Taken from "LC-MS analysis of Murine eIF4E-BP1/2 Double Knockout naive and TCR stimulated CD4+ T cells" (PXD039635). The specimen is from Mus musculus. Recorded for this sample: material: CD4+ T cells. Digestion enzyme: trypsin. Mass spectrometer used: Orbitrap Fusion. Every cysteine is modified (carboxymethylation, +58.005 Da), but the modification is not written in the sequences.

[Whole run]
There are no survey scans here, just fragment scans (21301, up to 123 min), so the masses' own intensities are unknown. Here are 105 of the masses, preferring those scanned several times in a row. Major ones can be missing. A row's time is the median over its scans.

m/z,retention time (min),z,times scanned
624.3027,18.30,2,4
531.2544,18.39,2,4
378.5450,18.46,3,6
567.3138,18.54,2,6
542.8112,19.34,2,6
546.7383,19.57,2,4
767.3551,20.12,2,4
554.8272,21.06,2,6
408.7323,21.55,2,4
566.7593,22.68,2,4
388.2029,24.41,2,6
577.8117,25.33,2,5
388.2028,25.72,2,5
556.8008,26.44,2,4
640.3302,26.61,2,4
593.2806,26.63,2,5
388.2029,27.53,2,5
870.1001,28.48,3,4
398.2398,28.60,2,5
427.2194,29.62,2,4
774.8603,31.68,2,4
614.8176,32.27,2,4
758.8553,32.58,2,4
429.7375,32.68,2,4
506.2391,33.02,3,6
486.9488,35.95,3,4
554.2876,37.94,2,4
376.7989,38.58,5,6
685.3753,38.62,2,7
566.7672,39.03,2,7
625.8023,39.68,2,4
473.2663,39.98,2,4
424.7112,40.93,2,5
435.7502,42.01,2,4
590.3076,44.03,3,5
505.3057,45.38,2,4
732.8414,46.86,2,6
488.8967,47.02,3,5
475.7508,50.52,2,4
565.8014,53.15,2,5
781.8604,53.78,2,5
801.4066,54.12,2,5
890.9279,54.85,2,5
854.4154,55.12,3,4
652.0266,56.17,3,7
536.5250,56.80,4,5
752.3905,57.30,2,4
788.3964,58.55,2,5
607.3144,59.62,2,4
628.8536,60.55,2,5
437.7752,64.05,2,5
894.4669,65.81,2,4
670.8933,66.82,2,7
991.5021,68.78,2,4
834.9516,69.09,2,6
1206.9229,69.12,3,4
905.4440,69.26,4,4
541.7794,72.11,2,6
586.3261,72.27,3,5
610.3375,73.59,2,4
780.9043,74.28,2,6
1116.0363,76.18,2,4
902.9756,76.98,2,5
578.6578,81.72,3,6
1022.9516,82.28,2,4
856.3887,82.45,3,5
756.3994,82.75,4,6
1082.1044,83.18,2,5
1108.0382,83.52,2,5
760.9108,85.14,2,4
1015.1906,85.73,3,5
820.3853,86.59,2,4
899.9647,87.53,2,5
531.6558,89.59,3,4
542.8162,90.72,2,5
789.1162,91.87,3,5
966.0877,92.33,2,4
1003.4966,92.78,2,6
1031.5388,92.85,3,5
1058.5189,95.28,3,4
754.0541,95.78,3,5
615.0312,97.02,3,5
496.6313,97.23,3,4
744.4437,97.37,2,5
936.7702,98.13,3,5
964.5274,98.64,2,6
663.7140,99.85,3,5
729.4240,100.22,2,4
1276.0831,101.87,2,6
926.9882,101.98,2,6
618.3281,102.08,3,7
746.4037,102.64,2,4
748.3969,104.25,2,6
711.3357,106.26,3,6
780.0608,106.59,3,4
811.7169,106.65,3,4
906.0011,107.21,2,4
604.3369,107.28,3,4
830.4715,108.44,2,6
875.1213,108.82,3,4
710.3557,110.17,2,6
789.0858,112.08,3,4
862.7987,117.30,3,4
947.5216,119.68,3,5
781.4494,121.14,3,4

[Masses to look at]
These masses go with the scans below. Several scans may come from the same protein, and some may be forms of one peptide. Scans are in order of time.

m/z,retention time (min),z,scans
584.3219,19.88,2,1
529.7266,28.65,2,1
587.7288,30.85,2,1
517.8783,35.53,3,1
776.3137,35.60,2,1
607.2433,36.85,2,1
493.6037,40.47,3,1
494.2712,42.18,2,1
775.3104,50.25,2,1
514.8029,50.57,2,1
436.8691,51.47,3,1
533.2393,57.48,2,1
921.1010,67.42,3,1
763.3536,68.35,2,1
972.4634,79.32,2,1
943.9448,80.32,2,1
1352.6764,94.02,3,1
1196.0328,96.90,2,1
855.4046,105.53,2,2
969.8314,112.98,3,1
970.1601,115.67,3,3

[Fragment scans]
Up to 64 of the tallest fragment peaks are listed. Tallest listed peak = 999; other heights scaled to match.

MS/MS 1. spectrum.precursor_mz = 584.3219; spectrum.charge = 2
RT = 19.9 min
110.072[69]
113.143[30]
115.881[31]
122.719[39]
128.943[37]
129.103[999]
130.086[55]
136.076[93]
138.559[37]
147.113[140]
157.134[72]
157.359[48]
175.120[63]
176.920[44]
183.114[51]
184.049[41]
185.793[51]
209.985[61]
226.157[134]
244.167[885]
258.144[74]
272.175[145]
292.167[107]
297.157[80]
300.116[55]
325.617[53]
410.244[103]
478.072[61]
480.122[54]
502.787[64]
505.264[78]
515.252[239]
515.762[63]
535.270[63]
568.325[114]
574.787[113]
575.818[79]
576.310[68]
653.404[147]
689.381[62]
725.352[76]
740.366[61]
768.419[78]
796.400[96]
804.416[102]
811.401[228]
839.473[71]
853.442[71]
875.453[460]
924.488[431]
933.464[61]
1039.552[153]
Peptide call: KAEADPQAIPK
ID confidence: confident
From: Methyl-CpG-binding protein 2 (Mecp2, Q9Z2D6)
Matched peaks: 129.103 [y1-H2O]; 130.086 [y1-NH3]; 147.113 [y1]; 183.114 [b2-NH3]; 226.157 [y2-H2O]; 244.167 [y2]; 297.157 [internal-PQA]; 410.244 [internal-PQAI]; 515.252 [b5]; 575.818 [precursor-NH3++]; 653.404 [y6]; 740.366 [b7]; 811.401 [b8]; 839.473 [y8]; 924.488 [b9]; 1039.552 [y10]

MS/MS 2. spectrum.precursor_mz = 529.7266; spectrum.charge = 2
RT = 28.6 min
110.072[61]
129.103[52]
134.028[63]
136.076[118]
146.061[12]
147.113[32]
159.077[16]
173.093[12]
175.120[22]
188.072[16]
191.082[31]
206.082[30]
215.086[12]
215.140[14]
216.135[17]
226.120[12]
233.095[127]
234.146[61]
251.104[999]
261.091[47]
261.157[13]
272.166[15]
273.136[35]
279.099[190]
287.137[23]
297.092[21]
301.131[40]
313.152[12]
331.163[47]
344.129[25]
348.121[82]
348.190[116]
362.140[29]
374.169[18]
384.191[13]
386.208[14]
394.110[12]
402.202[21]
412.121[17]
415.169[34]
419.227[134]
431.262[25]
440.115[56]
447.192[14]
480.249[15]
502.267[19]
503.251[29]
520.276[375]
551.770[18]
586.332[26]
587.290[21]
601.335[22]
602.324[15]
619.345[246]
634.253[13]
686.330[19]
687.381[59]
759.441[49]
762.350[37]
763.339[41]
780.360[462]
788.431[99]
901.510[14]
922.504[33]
Peptide call: DYCVTANSK
ID confidence: confident
From: L-lactate dehydrogenase A chain (Ldha, P06151)
Matched peaks: 129.103 [y1-H2O]; 136.076 [imm Y]; 147.113 [y1]; 173.093 [internal-TA]; 216.135 [y2-H2O]; 234.146 [y2]; 251.104 [a2]; 261.091 [b2-H2O]; 279.099 [b2]; 287.137 [internal-TAN]; 331.163 [y3-NH3]; 344.129 [internal-CVT-H2O]; 348.190 [y3]; 362.140 [internal-CVT]; 374.169 [internal-TANS]; 386.208 [internal-VTAN]; 402.202 [y4-NH3]; 412.121 [a3]; 419.227 [y4]; 440.115 [b3]; 502.267 [y5-H2O]; 503.251 [y5-NH3]; 520.276 [y5]; 601.335 [y6-H2O]; 602.324 [y6-NH3]; 619.345 [y6]; 762.350 [y7-H2O]; 763.339 [y7-NH3]; 780.360 [y7]
Looks chimeric with: HYGGLTGLNK [z=2] - 261.157 [y2]; 301.131 [b2]; 431.262 [y4]; 686.330 [b7]; 759.441 [y8]; 922.504 [y9]

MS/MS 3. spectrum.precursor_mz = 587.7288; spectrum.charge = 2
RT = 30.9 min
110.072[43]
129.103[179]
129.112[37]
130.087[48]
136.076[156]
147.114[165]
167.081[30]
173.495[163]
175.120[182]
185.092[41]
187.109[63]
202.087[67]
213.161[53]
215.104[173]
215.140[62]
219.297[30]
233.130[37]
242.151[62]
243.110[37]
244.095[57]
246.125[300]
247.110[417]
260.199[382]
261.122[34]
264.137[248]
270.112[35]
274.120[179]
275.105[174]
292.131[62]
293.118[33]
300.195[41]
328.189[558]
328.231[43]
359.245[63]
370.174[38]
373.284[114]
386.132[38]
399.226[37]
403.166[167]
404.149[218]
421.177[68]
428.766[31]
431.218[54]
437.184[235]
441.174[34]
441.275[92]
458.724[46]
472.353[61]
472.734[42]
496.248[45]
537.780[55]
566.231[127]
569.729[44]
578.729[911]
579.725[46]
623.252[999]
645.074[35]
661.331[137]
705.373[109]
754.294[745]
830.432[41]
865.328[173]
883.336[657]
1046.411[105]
Peptide call: QYEMGECTR
ID confidence: confident
From: Splicing factor U2AF 35 kDa subunit (U2af1, Q9D883) (or a close relative)
Matched peaks: 136.076 [imm Y]; 175.120 [y1]; 264.137 [a2]; 274.120 [b2-H2O]; 275.105 [b2-NH3]; 292.131 [b2]; 293.118 [internal-YE]; 403.166 [b3-H2O]; 404.149 [b3-NH3]; 421.177 [b3]; 437.184 [y3]; 566.231 [y4]; 578.729 [precursor-H2O++]; 623.252 [y5]; 754.294 [y6]; 865.328 [y7-H2O]; 883.336 [y7]; 1046.411 [y8]

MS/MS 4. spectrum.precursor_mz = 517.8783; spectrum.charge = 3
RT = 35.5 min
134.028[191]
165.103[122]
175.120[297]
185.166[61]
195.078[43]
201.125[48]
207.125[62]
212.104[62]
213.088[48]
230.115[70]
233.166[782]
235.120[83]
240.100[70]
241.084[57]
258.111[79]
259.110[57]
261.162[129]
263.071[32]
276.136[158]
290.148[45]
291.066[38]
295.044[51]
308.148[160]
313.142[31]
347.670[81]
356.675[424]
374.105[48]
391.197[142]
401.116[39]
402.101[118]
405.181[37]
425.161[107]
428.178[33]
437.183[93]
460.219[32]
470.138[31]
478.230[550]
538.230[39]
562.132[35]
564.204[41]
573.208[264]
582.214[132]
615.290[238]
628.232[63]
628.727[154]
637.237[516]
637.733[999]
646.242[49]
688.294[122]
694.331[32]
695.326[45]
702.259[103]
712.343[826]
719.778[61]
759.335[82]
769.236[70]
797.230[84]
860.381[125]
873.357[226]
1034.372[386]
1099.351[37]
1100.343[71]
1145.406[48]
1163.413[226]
Peptide call: LFQECCPHSTDR
ID confidence: confident
From: Heterogeneous nuclear ribonucleoprotein K (Hnrnpk, P61979)
Matched peaks: 175.120 [y1]; 207.125 [internal-PH-CO]; 230.115 [internal-QE-CO]; 233.166 [a2]; 235.120 [internal-PH]; 240.100 [internal-QE-H2O]; 258.111 [internal-QE]; 261.162 [b2]; 263.071 [internal-EC-CO]; 276.136 [internal-FQ]; 290.148 [y2]; 291.066 [internal-EC]; 308.148 [y5++]; 347.670 [y6-H2O++]; 356.675 [y6++]; 391.197 [y3]; 405.181 [internal-FQE]; 428.178 [y7-H2O++]; 437.183 [y7++]; 460.219 [y4-H2O]; 478.230 [y4]; 538.230 [internal-PHSTD]; 573.208 [y9-H2O++]; 582.214 [y9++]; 615.290 [y5]; 637.237 [y10-H2O++]; 637.733 [y10-NH3++]; 646.242 [y10++]; 694.331 [y6-H2O]; 712.343 [y6]; 719.778 [y11++]; 873.357 [y7]; 1034.372 [y8]; 1145.406 [y9-H2O]; 1163.413 [y9]

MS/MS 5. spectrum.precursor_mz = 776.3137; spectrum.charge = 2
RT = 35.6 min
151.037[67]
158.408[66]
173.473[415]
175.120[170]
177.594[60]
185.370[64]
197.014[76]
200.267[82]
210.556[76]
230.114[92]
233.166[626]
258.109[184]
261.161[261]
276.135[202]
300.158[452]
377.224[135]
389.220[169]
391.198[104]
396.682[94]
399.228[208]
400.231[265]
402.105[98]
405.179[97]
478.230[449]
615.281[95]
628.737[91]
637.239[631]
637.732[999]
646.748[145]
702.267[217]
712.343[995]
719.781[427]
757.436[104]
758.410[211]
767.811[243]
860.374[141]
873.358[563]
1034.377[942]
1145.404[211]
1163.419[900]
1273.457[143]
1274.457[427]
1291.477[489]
Same neutral mass as scan 4, in a different charge state and at about the same time. Recurring here: that scan's y3, y4, y5, y6, y7, y8, y9 and y11++.
Peptide call: LFQECCPHSTDR
ID confidence: confident
From: Heterogeneous nuclear ribonucleoprotein K (Hnrnpk, P61979)
Matched peaks: 175.120 [y1]; 230.114 [internal-QE-CO]; 233.166 [a2]; 258.109 [internal-QE]; 261.161 [b2]; 276.135 [internal-FQ]; 389.220 [b3]; 391.198 [y3]; 405.179 [internal-FQE]; 478.230 [y4]; 615.281 [y5]; 637.239 [y10-H2O++]; 637.732 [y10-NH3++]; 712.343 [y6]; 719.781 [y11++]; 767.811 [precursor-NH3++]; 873.358 [y7]; 1034.377 [y8]; 1145.404 [y9-H2O]; 1163.419 [y9]; 1273.457 [y10-H2O]; 1274.457 [y10-NH3]; 1291.477 [y10]

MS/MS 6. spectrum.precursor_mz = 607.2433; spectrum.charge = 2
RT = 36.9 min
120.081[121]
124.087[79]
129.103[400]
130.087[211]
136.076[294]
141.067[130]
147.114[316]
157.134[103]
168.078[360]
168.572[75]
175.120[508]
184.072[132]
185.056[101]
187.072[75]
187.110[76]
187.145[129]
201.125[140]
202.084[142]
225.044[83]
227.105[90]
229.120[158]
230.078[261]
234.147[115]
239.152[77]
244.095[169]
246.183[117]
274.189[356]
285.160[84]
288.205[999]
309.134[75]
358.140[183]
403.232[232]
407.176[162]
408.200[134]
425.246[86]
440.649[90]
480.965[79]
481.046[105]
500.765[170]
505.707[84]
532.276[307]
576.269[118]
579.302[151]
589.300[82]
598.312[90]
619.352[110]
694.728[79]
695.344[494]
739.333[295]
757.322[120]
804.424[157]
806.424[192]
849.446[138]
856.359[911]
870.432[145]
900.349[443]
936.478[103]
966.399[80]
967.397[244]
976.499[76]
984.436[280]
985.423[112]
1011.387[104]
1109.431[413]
Peptide call: NDQCYEDIR
ID confidence: confident
From: Coronin-1B (Coro1b, Q9WUM3)
Matched peaks: 136.076 [imm Y]; 175.120 [y1]; 202.084 [a2]; 230.078 [b2]; 288.205 [y2]; 358.140 [b3]; 403.232 [y3]; 532.276 [y4]; 695.344 [y5]; 856.359 [y6]; 966.399 [y7-H2O]; 967.397 [y7-NH3]

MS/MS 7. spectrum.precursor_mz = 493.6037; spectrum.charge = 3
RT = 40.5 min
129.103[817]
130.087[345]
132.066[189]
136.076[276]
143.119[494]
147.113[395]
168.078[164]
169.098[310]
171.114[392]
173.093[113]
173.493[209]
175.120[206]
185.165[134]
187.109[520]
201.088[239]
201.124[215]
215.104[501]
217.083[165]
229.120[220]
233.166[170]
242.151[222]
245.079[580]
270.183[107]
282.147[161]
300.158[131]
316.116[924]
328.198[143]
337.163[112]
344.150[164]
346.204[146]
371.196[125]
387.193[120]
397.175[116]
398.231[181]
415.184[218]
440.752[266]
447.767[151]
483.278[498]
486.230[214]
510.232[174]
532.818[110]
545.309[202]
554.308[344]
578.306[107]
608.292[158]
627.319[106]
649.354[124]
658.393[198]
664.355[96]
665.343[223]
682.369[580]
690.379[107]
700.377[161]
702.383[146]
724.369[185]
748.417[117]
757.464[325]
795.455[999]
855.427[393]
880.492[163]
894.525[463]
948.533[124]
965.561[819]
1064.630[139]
Peptide call: VDEAVAVLQAHQAK
ID confidence: confident
From: Polyadenylate-binding protein 1 (Pabpc1, P29341)
Matched peaks: 129.103 [y1-H2O]; 130.087 [y1-NH3]; 143.119 [internal-AV-CO]; 147.113 [y1]; 171.114 [internal-AV]; 173.093 [internal-EA-CO]; 187.109 [a2]; 201.088 [internal-EA]; 201.124 [y2-NH3]; 215.104 [b2]; 217.083 [internal-DE-CO]; 242.151 [internal-LQ]; 245.079 [internal-DE]; 270.183 [internal-VAV]; 282.147 [internal-EAV-H2O]; 300.158 [internal-EAV]; 316.116 [internal-DEA]; 328.198 [y3-H2O]; 337.163 [internal-QAH]; 344.150 [b3]; 371.196 [internal-EAVA]; 387.193 [a4]; 397.175 [b4-H2O]; 398.231 [y7++]; 415.184 [b4]; 447.767 [y8++]; 483.278 [y9++]; 532.818 [y10++]; 554.308 [y5]; 665.343 [y6-NH3]; 682.369 [y6]; 690.379 [y13++]; 795.455 [y7]; 894.525 [y8]; 948.533 [y9-NH3]; 965.561 [y9]; 1064.630 [y10]

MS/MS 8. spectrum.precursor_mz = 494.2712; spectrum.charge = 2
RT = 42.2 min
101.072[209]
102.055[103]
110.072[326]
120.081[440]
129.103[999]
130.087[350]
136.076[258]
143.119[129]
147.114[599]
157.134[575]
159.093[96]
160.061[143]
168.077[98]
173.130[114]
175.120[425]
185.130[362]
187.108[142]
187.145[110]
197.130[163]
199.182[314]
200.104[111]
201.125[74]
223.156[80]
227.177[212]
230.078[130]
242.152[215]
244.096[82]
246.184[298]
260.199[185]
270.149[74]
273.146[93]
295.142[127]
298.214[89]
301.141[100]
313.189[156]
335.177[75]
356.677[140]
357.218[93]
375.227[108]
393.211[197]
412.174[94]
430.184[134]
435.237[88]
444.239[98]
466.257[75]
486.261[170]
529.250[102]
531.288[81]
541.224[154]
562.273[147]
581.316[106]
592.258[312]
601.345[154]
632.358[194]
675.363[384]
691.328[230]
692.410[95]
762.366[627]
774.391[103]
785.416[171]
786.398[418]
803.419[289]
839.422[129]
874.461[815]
Peptide call: LAGELEDIK
ID confidence: confident
From: Coiled-coil domain-containing protein 18 (Ccdc18, Q640L5)
Matched peaks: 102.055 [imm E]; 129.103 [y1-H2O]; 130.087 [y1-NH3]; 147.114 [y1]; 157.134 [a2]; 185.130 [b2]; 242.152 [b3]; 260.199 [y2]; 357.218 [y3-H2O]; 375.227 [y3]; 393.211 [y7-H2O++]; 486.261 [y4-H2O]; 785.416 [y7-H2O]; 786.398 [y7-NH3]; 803.419 [y7]; 874.461 [y8]

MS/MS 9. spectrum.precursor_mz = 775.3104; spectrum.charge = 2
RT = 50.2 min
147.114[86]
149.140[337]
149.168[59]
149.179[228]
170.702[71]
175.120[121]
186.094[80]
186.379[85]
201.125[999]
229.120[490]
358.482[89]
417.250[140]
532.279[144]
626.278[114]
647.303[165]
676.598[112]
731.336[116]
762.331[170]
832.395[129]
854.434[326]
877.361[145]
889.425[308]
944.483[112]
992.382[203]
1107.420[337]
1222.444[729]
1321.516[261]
Peptide call: DIVDDDDDDDLER
ID confidence: confident
From: Spermatogenesis-defective protein 39 homolog (Vipas39, Q8BGQ1)
Matched peaks: 175.120 [y1]; 201.125 [a2]; 229.120 [b2]; 417.250 [y3]; 532.279 [y4]; 647.303 [y5]; 762.331 [y6]; 877.361 [y7]; 992.382 [y8]; 1107.420 [y9]; 1222.444 [y10]; 1321.516 [y11]

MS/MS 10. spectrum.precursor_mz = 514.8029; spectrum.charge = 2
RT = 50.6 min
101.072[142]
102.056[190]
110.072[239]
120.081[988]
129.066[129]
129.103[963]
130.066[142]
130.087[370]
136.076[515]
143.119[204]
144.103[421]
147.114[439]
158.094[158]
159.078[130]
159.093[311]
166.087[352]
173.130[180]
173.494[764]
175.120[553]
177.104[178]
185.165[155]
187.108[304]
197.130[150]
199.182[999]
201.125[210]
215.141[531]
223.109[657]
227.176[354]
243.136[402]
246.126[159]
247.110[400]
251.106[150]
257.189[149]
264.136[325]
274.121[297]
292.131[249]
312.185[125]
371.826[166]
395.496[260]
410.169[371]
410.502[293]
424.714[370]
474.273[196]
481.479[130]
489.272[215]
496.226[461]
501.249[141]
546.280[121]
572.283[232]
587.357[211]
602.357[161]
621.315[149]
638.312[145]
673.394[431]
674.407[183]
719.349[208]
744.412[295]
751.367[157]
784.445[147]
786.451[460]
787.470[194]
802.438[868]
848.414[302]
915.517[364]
Peptide call: ILEAIENVK
ID confidence: confident
From: Pseudouridylate synthase PUS7L (Pus7l, Q8CE46)
Matched peaks: 102.056 [imm E]; 129.103 [y1-H2O]; 130.087 [y1-NH3]; 147.114 [y1]; 199.182 [a2]; 227.176 [b2]; 489.272 [y4]; 602.357 [y5]; 673.394 [y6]; 802.438 [y7]; 915.517 [y8]

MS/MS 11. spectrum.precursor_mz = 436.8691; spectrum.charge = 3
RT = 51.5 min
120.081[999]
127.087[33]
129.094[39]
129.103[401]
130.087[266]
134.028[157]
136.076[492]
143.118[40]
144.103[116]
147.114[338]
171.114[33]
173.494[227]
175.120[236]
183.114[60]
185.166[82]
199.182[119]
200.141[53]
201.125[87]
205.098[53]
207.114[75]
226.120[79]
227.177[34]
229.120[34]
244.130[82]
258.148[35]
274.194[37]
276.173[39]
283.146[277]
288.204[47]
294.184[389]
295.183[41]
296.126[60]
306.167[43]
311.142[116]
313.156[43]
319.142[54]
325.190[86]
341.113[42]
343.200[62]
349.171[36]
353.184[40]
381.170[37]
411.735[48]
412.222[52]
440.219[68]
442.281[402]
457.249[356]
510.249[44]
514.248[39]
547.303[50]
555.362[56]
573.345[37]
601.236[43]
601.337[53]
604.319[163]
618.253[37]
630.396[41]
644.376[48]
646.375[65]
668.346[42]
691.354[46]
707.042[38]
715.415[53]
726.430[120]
Peptide call: DKVNCSFYFK
ID confidence: confident
From: Splicing factor U2AF 35 kDa subunit (U2af1, Q9D883) (or a close relative)
Matched peaks: 120.081 [imm F]; 129.103 [y1-H2O]; 130.087 [y1-NH3]; 136.076 [imm Y]; 147.114 [y1]; 226.120 [b2-H2O]; 244.130 [b2]; 276.173 [y2-H2O]; 283.146 [internal-FY-CO]; 294.184 [y2]; 311.142 [internal-FY]; 325.190 [b3-H2O]; 343.200 [b3]; 440.219 [b4-NH3]; 457.249 [b4]; 601.236 [b5-NH3]; 604.319 [y4]; 618.253 [b5]; 691.354 [y5]

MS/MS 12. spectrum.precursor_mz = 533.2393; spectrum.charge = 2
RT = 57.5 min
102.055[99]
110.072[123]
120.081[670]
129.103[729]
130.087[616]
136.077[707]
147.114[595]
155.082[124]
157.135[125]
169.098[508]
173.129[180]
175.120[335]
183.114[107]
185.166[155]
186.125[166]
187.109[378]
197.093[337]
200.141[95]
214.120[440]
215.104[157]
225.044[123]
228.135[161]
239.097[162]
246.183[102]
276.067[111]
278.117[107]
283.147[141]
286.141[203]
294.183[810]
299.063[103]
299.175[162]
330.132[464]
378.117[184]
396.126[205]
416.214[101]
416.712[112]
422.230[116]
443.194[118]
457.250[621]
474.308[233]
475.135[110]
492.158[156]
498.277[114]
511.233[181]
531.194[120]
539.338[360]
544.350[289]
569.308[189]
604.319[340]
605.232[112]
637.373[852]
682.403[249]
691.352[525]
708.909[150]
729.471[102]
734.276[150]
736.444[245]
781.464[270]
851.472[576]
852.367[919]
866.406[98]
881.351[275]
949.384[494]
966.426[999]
Relative to scan 11, the neutral mass is about 243.12 Da lighter. The peaks in common include that scan's y1, y2, y4 and y5.
Peptide call: VNCSFYFK
ID confidence: confident
From: Splicing factor U2AF 35 kDa subunit (U2af1, Q9D883) (or a close relative)
Matched peaks: 120.081 [imm F]; 129.103 [y1-H2O]; 130.087 [y1-NH3]; 136.077 [imm Y]; 147.114 [y1]; 186.125 [a2]; 197.093 [b2-NH3]; 214.120 [b2]; 294.183 [y2]; 378.117 [internal-CSF-H2O]; 396.126 [internal-CSF]; 457.250 [y3]; 604.319 [y4]; 691.352 [y5]; 852.367 [y6]; 949.384 [y7-NH3]

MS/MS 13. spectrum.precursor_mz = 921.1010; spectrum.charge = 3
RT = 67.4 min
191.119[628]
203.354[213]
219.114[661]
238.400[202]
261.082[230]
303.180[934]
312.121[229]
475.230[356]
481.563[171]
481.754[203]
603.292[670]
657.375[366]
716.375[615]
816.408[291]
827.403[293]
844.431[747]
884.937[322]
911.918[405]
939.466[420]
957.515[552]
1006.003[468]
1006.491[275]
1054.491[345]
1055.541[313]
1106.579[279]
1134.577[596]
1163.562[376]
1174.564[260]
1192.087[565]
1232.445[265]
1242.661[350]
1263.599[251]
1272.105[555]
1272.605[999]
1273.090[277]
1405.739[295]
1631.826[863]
Peptide call: FACNGTVIEHPEYGEVIQLQGDQR
ID confidence: confident
From: Eukaryotic translation initiation factor 1b (Eif1b, Q9CXU9) (or a close relative)
Matched peaks: 191.119 [a2]; 219.114 [b2]; 303.180 [y2]; 475.230 [y4]; 603.292 [y5]; 716.375 [y6]; 816.408 [y14++]; 827.403 [y7-NH3]; 844.431 [y7]; 884.937 [y15++]; 957.515 [y8]; 1006.003 [y17++]; 1055.541 [y18++]; 1134.577 [y20++]; 1163.562 [b21-H2O++]; 1242.661 [y11]; 1263.599 [y22-NH3++]; 1272.105 [y22++]; 1272.605 [y22++ isotope]; 1405.739 [y12]; 1631.826 [y14]

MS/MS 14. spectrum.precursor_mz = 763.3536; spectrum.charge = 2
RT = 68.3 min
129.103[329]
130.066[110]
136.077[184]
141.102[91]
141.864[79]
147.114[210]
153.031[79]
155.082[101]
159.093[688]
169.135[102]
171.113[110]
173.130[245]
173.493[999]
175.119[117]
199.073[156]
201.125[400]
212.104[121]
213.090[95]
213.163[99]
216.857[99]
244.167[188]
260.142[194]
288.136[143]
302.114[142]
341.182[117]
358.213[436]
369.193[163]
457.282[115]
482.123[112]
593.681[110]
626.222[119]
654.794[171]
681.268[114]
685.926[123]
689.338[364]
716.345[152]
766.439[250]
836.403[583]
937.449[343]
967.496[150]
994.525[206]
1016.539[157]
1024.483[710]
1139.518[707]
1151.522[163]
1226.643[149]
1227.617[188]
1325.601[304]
Peptide call: VTWDSTFCAVNPK
ID confidence: confident
From: Coronin-1B (Coro1b, Q9WUM3)
Matched peaks: 129.103 [y1-H2O]; 147.114 [y1]; 159.093 [imm W]; 171.113 [internal-AV]; 173.130 [a2]; 201.125 [b2]; 212.104 [internal-NP]; 244.167 [y2]; 260.142 [internal-TW-CO]; 288.136 [internal-TW]; 302.114 [internal-WD]; 341.182 [y3-NH3]; 358.213 [y3]; 369.193 [b3-H2O]; 457.282 [y4]; 654.794 [y11-NH3++]; 689.338 [y6]; 836.403 [y7]; 937.449 [y8]; 1024.483 [y9]; 1139.518 [y10]; 1325.601 [y11]

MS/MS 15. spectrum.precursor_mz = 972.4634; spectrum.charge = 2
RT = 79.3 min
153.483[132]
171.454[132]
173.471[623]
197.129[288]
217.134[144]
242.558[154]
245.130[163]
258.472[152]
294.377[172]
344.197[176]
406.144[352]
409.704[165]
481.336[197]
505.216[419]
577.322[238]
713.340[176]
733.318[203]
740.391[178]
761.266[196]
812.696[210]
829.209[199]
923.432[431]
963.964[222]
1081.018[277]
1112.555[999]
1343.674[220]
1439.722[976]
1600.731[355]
Peptide call: VPFCPMVGSEVYSTEIK
ID confidence: fairly confident
From: RuvB-like 1 (Ruvbl1, P60122)
Matched peaks: 197.129 [b2]; 217.134 [internal-PF-CO]; 245.130 [internal-PF]; 344.197 [b3]; 406.144 [internal-PFC]; 505.216 [b4]; 577.322 [y5]; 733.318 [b6]; 740.391 [y6]; 963.964 [precursor-NH3++]; 1112.555 [y10]; 1439.722 [y13]; 1600.731 [y14]

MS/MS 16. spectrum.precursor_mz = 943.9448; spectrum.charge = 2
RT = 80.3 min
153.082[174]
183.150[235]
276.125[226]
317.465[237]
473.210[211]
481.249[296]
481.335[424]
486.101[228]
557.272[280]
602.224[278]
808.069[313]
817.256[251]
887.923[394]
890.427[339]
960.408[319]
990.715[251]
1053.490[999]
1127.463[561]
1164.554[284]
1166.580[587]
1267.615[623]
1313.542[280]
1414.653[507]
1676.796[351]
Peptide call: IPTCFTLYQDEITER
ID confidence: fairly confident
From: Autophagy protein 5 (Atg5, Q99J83)
Matched peaks: 183.150 [a2]; 473.210 [b4]; 890.427 [y7]; 1053.490 [y8]; 1166.580 [y9]; 1267.615 [y10]

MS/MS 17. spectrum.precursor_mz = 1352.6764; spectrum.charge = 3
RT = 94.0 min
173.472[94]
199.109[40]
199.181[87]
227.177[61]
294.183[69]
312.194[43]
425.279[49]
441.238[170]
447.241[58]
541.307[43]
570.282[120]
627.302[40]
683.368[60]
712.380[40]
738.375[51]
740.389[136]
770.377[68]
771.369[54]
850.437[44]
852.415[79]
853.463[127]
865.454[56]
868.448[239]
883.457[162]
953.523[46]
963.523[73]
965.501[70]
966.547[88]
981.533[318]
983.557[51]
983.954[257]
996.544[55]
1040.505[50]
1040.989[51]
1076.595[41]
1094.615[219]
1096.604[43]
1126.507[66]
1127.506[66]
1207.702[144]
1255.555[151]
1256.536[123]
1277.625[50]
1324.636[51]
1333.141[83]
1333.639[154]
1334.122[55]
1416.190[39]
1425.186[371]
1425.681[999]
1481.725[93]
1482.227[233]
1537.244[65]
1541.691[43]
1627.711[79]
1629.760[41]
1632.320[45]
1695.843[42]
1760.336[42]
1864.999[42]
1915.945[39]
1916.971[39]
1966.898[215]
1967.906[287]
Peptide call: IIPTLEEGLQLPSPTATSQLPLESDAVECLNYQHYK
ID confidence: fairly confident
From: Heterogeneous nuclear ribonucleoprotein K (Hnrnpk, P61979)
Matched peaks: 199.181 [a2]; 227.177 [b2]; 294.183 [internal-IPT-H2O]; 312.194 [internal-IPT]; 425.279 [b4]; 441.238 [internal-PTLE]; 447.241 [y3]; 570.282 [internal-PTLEE]; 627.302 [internal-PTLEEG]; 738.375 [y5]; 852.415 [y6]; 853.463 [b8]; 965.501 [y7]; 966.547 [b9]; 983.954 [y16++]; 1040.505 [y17++]; 1076.595 [b10-H2O]; 1094.615 [b10]; 1126.507 [y8]; 1127.506 [y8 isotope]; 1207.702 [b11]; 1255.555 [y9]; 1324.636 [y23-NH3++]; 1333.141 [y23++]; 1333.639 [y23++ isotope]; 1416.190 [y25-H2O++]; 1425.186 [y25++]; 1425.681 [y11]; 1481.725 [y26++]; 1482.227 [y26++ isotope]; 1537.244 [y27-NH3++]; 1627.711 [y13]; 1966.898 [y16]; 1967.906 [y16 isotope]

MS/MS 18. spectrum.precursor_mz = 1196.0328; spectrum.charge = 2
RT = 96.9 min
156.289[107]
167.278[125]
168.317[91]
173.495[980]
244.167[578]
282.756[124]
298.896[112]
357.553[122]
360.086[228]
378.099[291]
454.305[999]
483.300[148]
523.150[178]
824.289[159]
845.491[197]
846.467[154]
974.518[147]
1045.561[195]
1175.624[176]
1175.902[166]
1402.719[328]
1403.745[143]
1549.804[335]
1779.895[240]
Peptide call: CDTYATEFDLEAEEYVPLPK
ID confidence: fairly confident
From: RuvB-like 1 (Ruvbl1, P60122)
Matched peaks: 244.167 [y2]; 360.086 [b3-H2O]; 378.099 [b3]; 454.305 [y4]; 523.150 [b4-H2O]; 824.289 [b7-H2O]; 845.491 [y7]; 974.518 [y8]; 1045.561 [y9]; 1402.719 [y12]; 1549.804 [y13]; 1779.895 [y15]

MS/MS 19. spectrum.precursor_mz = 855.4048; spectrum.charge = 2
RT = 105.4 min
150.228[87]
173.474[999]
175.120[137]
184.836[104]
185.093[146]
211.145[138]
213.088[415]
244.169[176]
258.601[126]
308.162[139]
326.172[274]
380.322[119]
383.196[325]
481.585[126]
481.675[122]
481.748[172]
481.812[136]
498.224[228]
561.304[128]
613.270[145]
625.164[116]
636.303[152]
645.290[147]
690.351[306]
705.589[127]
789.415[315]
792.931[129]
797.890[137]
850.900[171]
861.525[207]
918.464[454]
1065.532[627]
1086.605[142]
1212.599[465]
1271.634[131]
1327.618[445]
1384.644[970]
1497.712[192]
Peptide call: DPLGDFFEVESELGR
ID confidence: confident
From: Calcium/calmodulin-dependent protein kinase type IV (Camk4, P08414)
Matched peaks: 175.120 [y1]; 185.093 [a2]; 211.145 [internal-PL]; 213.088 [b2]; 308.162 [b3-H2O]; 326.172 [b3]; 383.196 [b4]; 498.224 [b5]; 561.304 [y5]; 645.290 [b6]; 690.351 [y6]; 789.415 [y7]; 797.890 [y14++]; 918.464 [y8]; 1065.532 [y9]; 1212.599 [y10]; 1327.618 [y11]; 1384.644 [y12]; 1497.712 [y13]

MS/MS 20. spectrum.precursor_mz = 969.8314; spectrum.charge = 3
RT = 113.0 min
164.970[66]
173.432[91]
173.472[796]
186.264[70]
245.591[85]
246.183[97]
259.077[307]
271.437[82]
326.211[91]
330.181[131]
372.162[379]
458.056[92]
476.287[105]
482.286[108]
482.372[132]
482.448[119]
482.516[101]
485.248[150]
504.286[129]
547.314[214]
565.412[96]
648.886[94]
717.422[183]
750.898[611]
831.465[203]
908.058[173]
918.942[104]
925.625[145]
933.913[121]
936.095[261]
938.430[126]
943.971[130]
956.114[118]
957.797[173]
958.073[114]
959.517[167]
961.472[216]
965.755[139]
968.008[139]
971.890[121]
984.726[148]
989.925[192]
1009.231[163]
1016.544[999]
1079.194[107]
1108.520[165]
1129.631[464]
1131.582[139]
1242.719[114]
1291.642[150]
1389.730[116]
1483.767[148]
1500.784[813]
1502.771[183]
Peptide call: GLYGINEDVFLSVPCILGQNGISDVVK
ID confidence: fairly confident
From: L-lactate dehydrogenase A chain (Ldha, P06151)
Matched peaks: 246.183 [y2]; 259.077 [internal-PC]; 372.162 [internal-PCI]; 476.287 [a5]; 485.248 [internal-PCIL]; 504.286 [b5]; 547.314 [y5]; 717.422 [y7]; 750.898 [y14++]; 831.465 [y8]; 959.517 [y9]; 961.472 [b9]; 1016.544 [y10]; 1129.631 [y11]; 1242.719 [y12]; 1291.642 [b12-NH3]; 1389.730 [b13-H2O]; 1483.767 [y14-NH3]; 1500.784 [y14]

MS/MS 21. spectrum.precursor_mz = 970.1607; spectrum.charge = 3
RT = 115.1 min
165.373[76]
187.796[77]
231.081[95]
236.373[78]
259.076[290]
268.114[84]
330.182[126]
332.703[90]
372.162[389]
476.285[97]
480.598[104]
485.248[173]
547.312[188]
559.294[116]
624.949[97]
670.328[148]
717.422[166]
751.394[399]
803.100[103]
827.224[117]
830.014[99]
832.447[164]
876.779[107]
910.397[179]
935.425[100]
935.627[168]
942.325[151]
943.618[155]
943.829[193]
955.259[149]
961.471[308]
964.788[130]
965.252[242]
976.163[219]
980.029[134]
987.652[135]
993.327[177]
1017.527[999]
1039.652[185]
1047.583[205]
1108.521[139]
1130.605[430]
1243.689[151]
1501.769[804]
Against scan 20, this peptide measures about 0.99 Da heavier. Recurring here: that scan's b9, y5 and y7. Shifted by that mass: scan 20's y8 to 832.447, y10 to 1017.527, y11 to 1130.605, y12 to 1243.689, y14 to 1501.769.
Peptide call: GLYGINEDVFLSVPCILGQN(+0.98)GISDVVK
ID confidence: fairly confident
From: L-lactate dehydrogenase A chain (Ldha, P06151)
Matched peaks: 231.081 [internal-PC-CO]; 259.076 [internal-PC]; 372.162 [internal-PCI]; 485.248 [internal-PCIL]; 547.312 [y5]; 670.328 [internal-PCILGQ]; 717.422 [y7]; 751.394 [y14++]; 832.447 [y8]; 961.471 [b9]; 1017.527 [y10]; 1108.521 [b10]; 1130.605 [y11]; 1243.689 [y12]; 1501.769 [y14]

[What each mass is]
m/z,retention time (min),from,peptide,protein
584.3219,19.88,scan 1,KAEADPQAIPK,Mecp2
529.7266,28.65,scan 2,DYCVTANSK,Ldha
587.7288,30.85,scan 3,QYEMGECTR,U2af1 (or a close relative)
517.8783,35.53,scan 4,LFQECCPHSTDR,Hnrnpk
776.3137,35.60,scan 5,LFQECCPHSTDR,Hnrnpk
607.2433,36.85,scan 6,NDQCYEDIR,Coro1b
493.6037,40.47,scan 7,VDEAVAVLQAHQAK,Pabpc1
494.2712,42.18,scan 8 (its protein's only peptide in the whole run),LAGELEDIK,Ccdc18 (rests on one peptide)
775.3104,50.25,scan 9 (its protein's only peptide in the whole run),DIVDDDDDDDLER,Vipas39 (rests on one peptide)
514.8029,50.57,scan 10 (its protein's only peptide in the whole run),ILEAIENVK,Pus7l (rests on one peptide)
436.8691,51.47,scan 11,DKVNCSFYFK,U2af1 (or a close relative)
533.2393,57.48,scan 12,VNCSFYFK,U2af1 (or a close relative)
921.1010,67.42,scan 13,FACNGTVIEHPEYGEVIQLQGDQR,Eif1b (or a close relative)
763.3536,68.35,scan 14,VTWDSTFCAVNPK,Coro1b
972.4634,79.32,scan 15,VPFCPMVGSEVYSTEIK,Ruvbl1
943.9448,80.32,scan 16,IPTCFTLYQDEITER,Atg5
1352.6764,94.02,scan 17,IIPTLEEGLQLPSPTATSQLPLESDAVECLNYQHYK,Hnrnpk
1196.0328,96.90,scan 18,CDTYATEFDLEAEEYVPLPK,Ruvbl1
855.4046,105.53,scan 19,DPLGDFFEVESELGR,Camk4
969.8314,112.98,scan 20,GLYGINEDVFLSVPCILGQNGISDVVK,Ldha
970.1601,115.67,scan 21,GLYGINEDVFLSVPCILGQN(+0.98)GISDVVK,Ldha

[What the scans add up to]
- Scans 2, 20 and 21: 2 peptides of L-lactate dehydrogenase A chain (Ldha, P06151). These scans cover residues 82-90 and 279-305 of its 332 residues.
- Scans 3, 11 and 12: 3 peptides of Splicing factor U2AF 35 kDa subunit (U2af1, Q9D883). These scans cover residues 14-23 and 157-165 of its 239 residues. Each could also come from a close relative.
- Scans 4, 5 and 17: 2 peptides of Heterogeneous nuclear ribonucleoprotein K (Hnrnpk, P61979). These scans cover residues 104-139 and 180-191 of its 463 residues.
- Scans 6 and 14: 2 peptides of Coronin-1B (Coro1b, Q9WUM3). These scans cover residues 22-30 and 34-46 of its 484 residues.
- Scans 15 and 18: 2 peptides of RuvB-like 1 (Ruvbl1, P60122). These scans cover residues 91-107 and 206-225 of its 456 residues.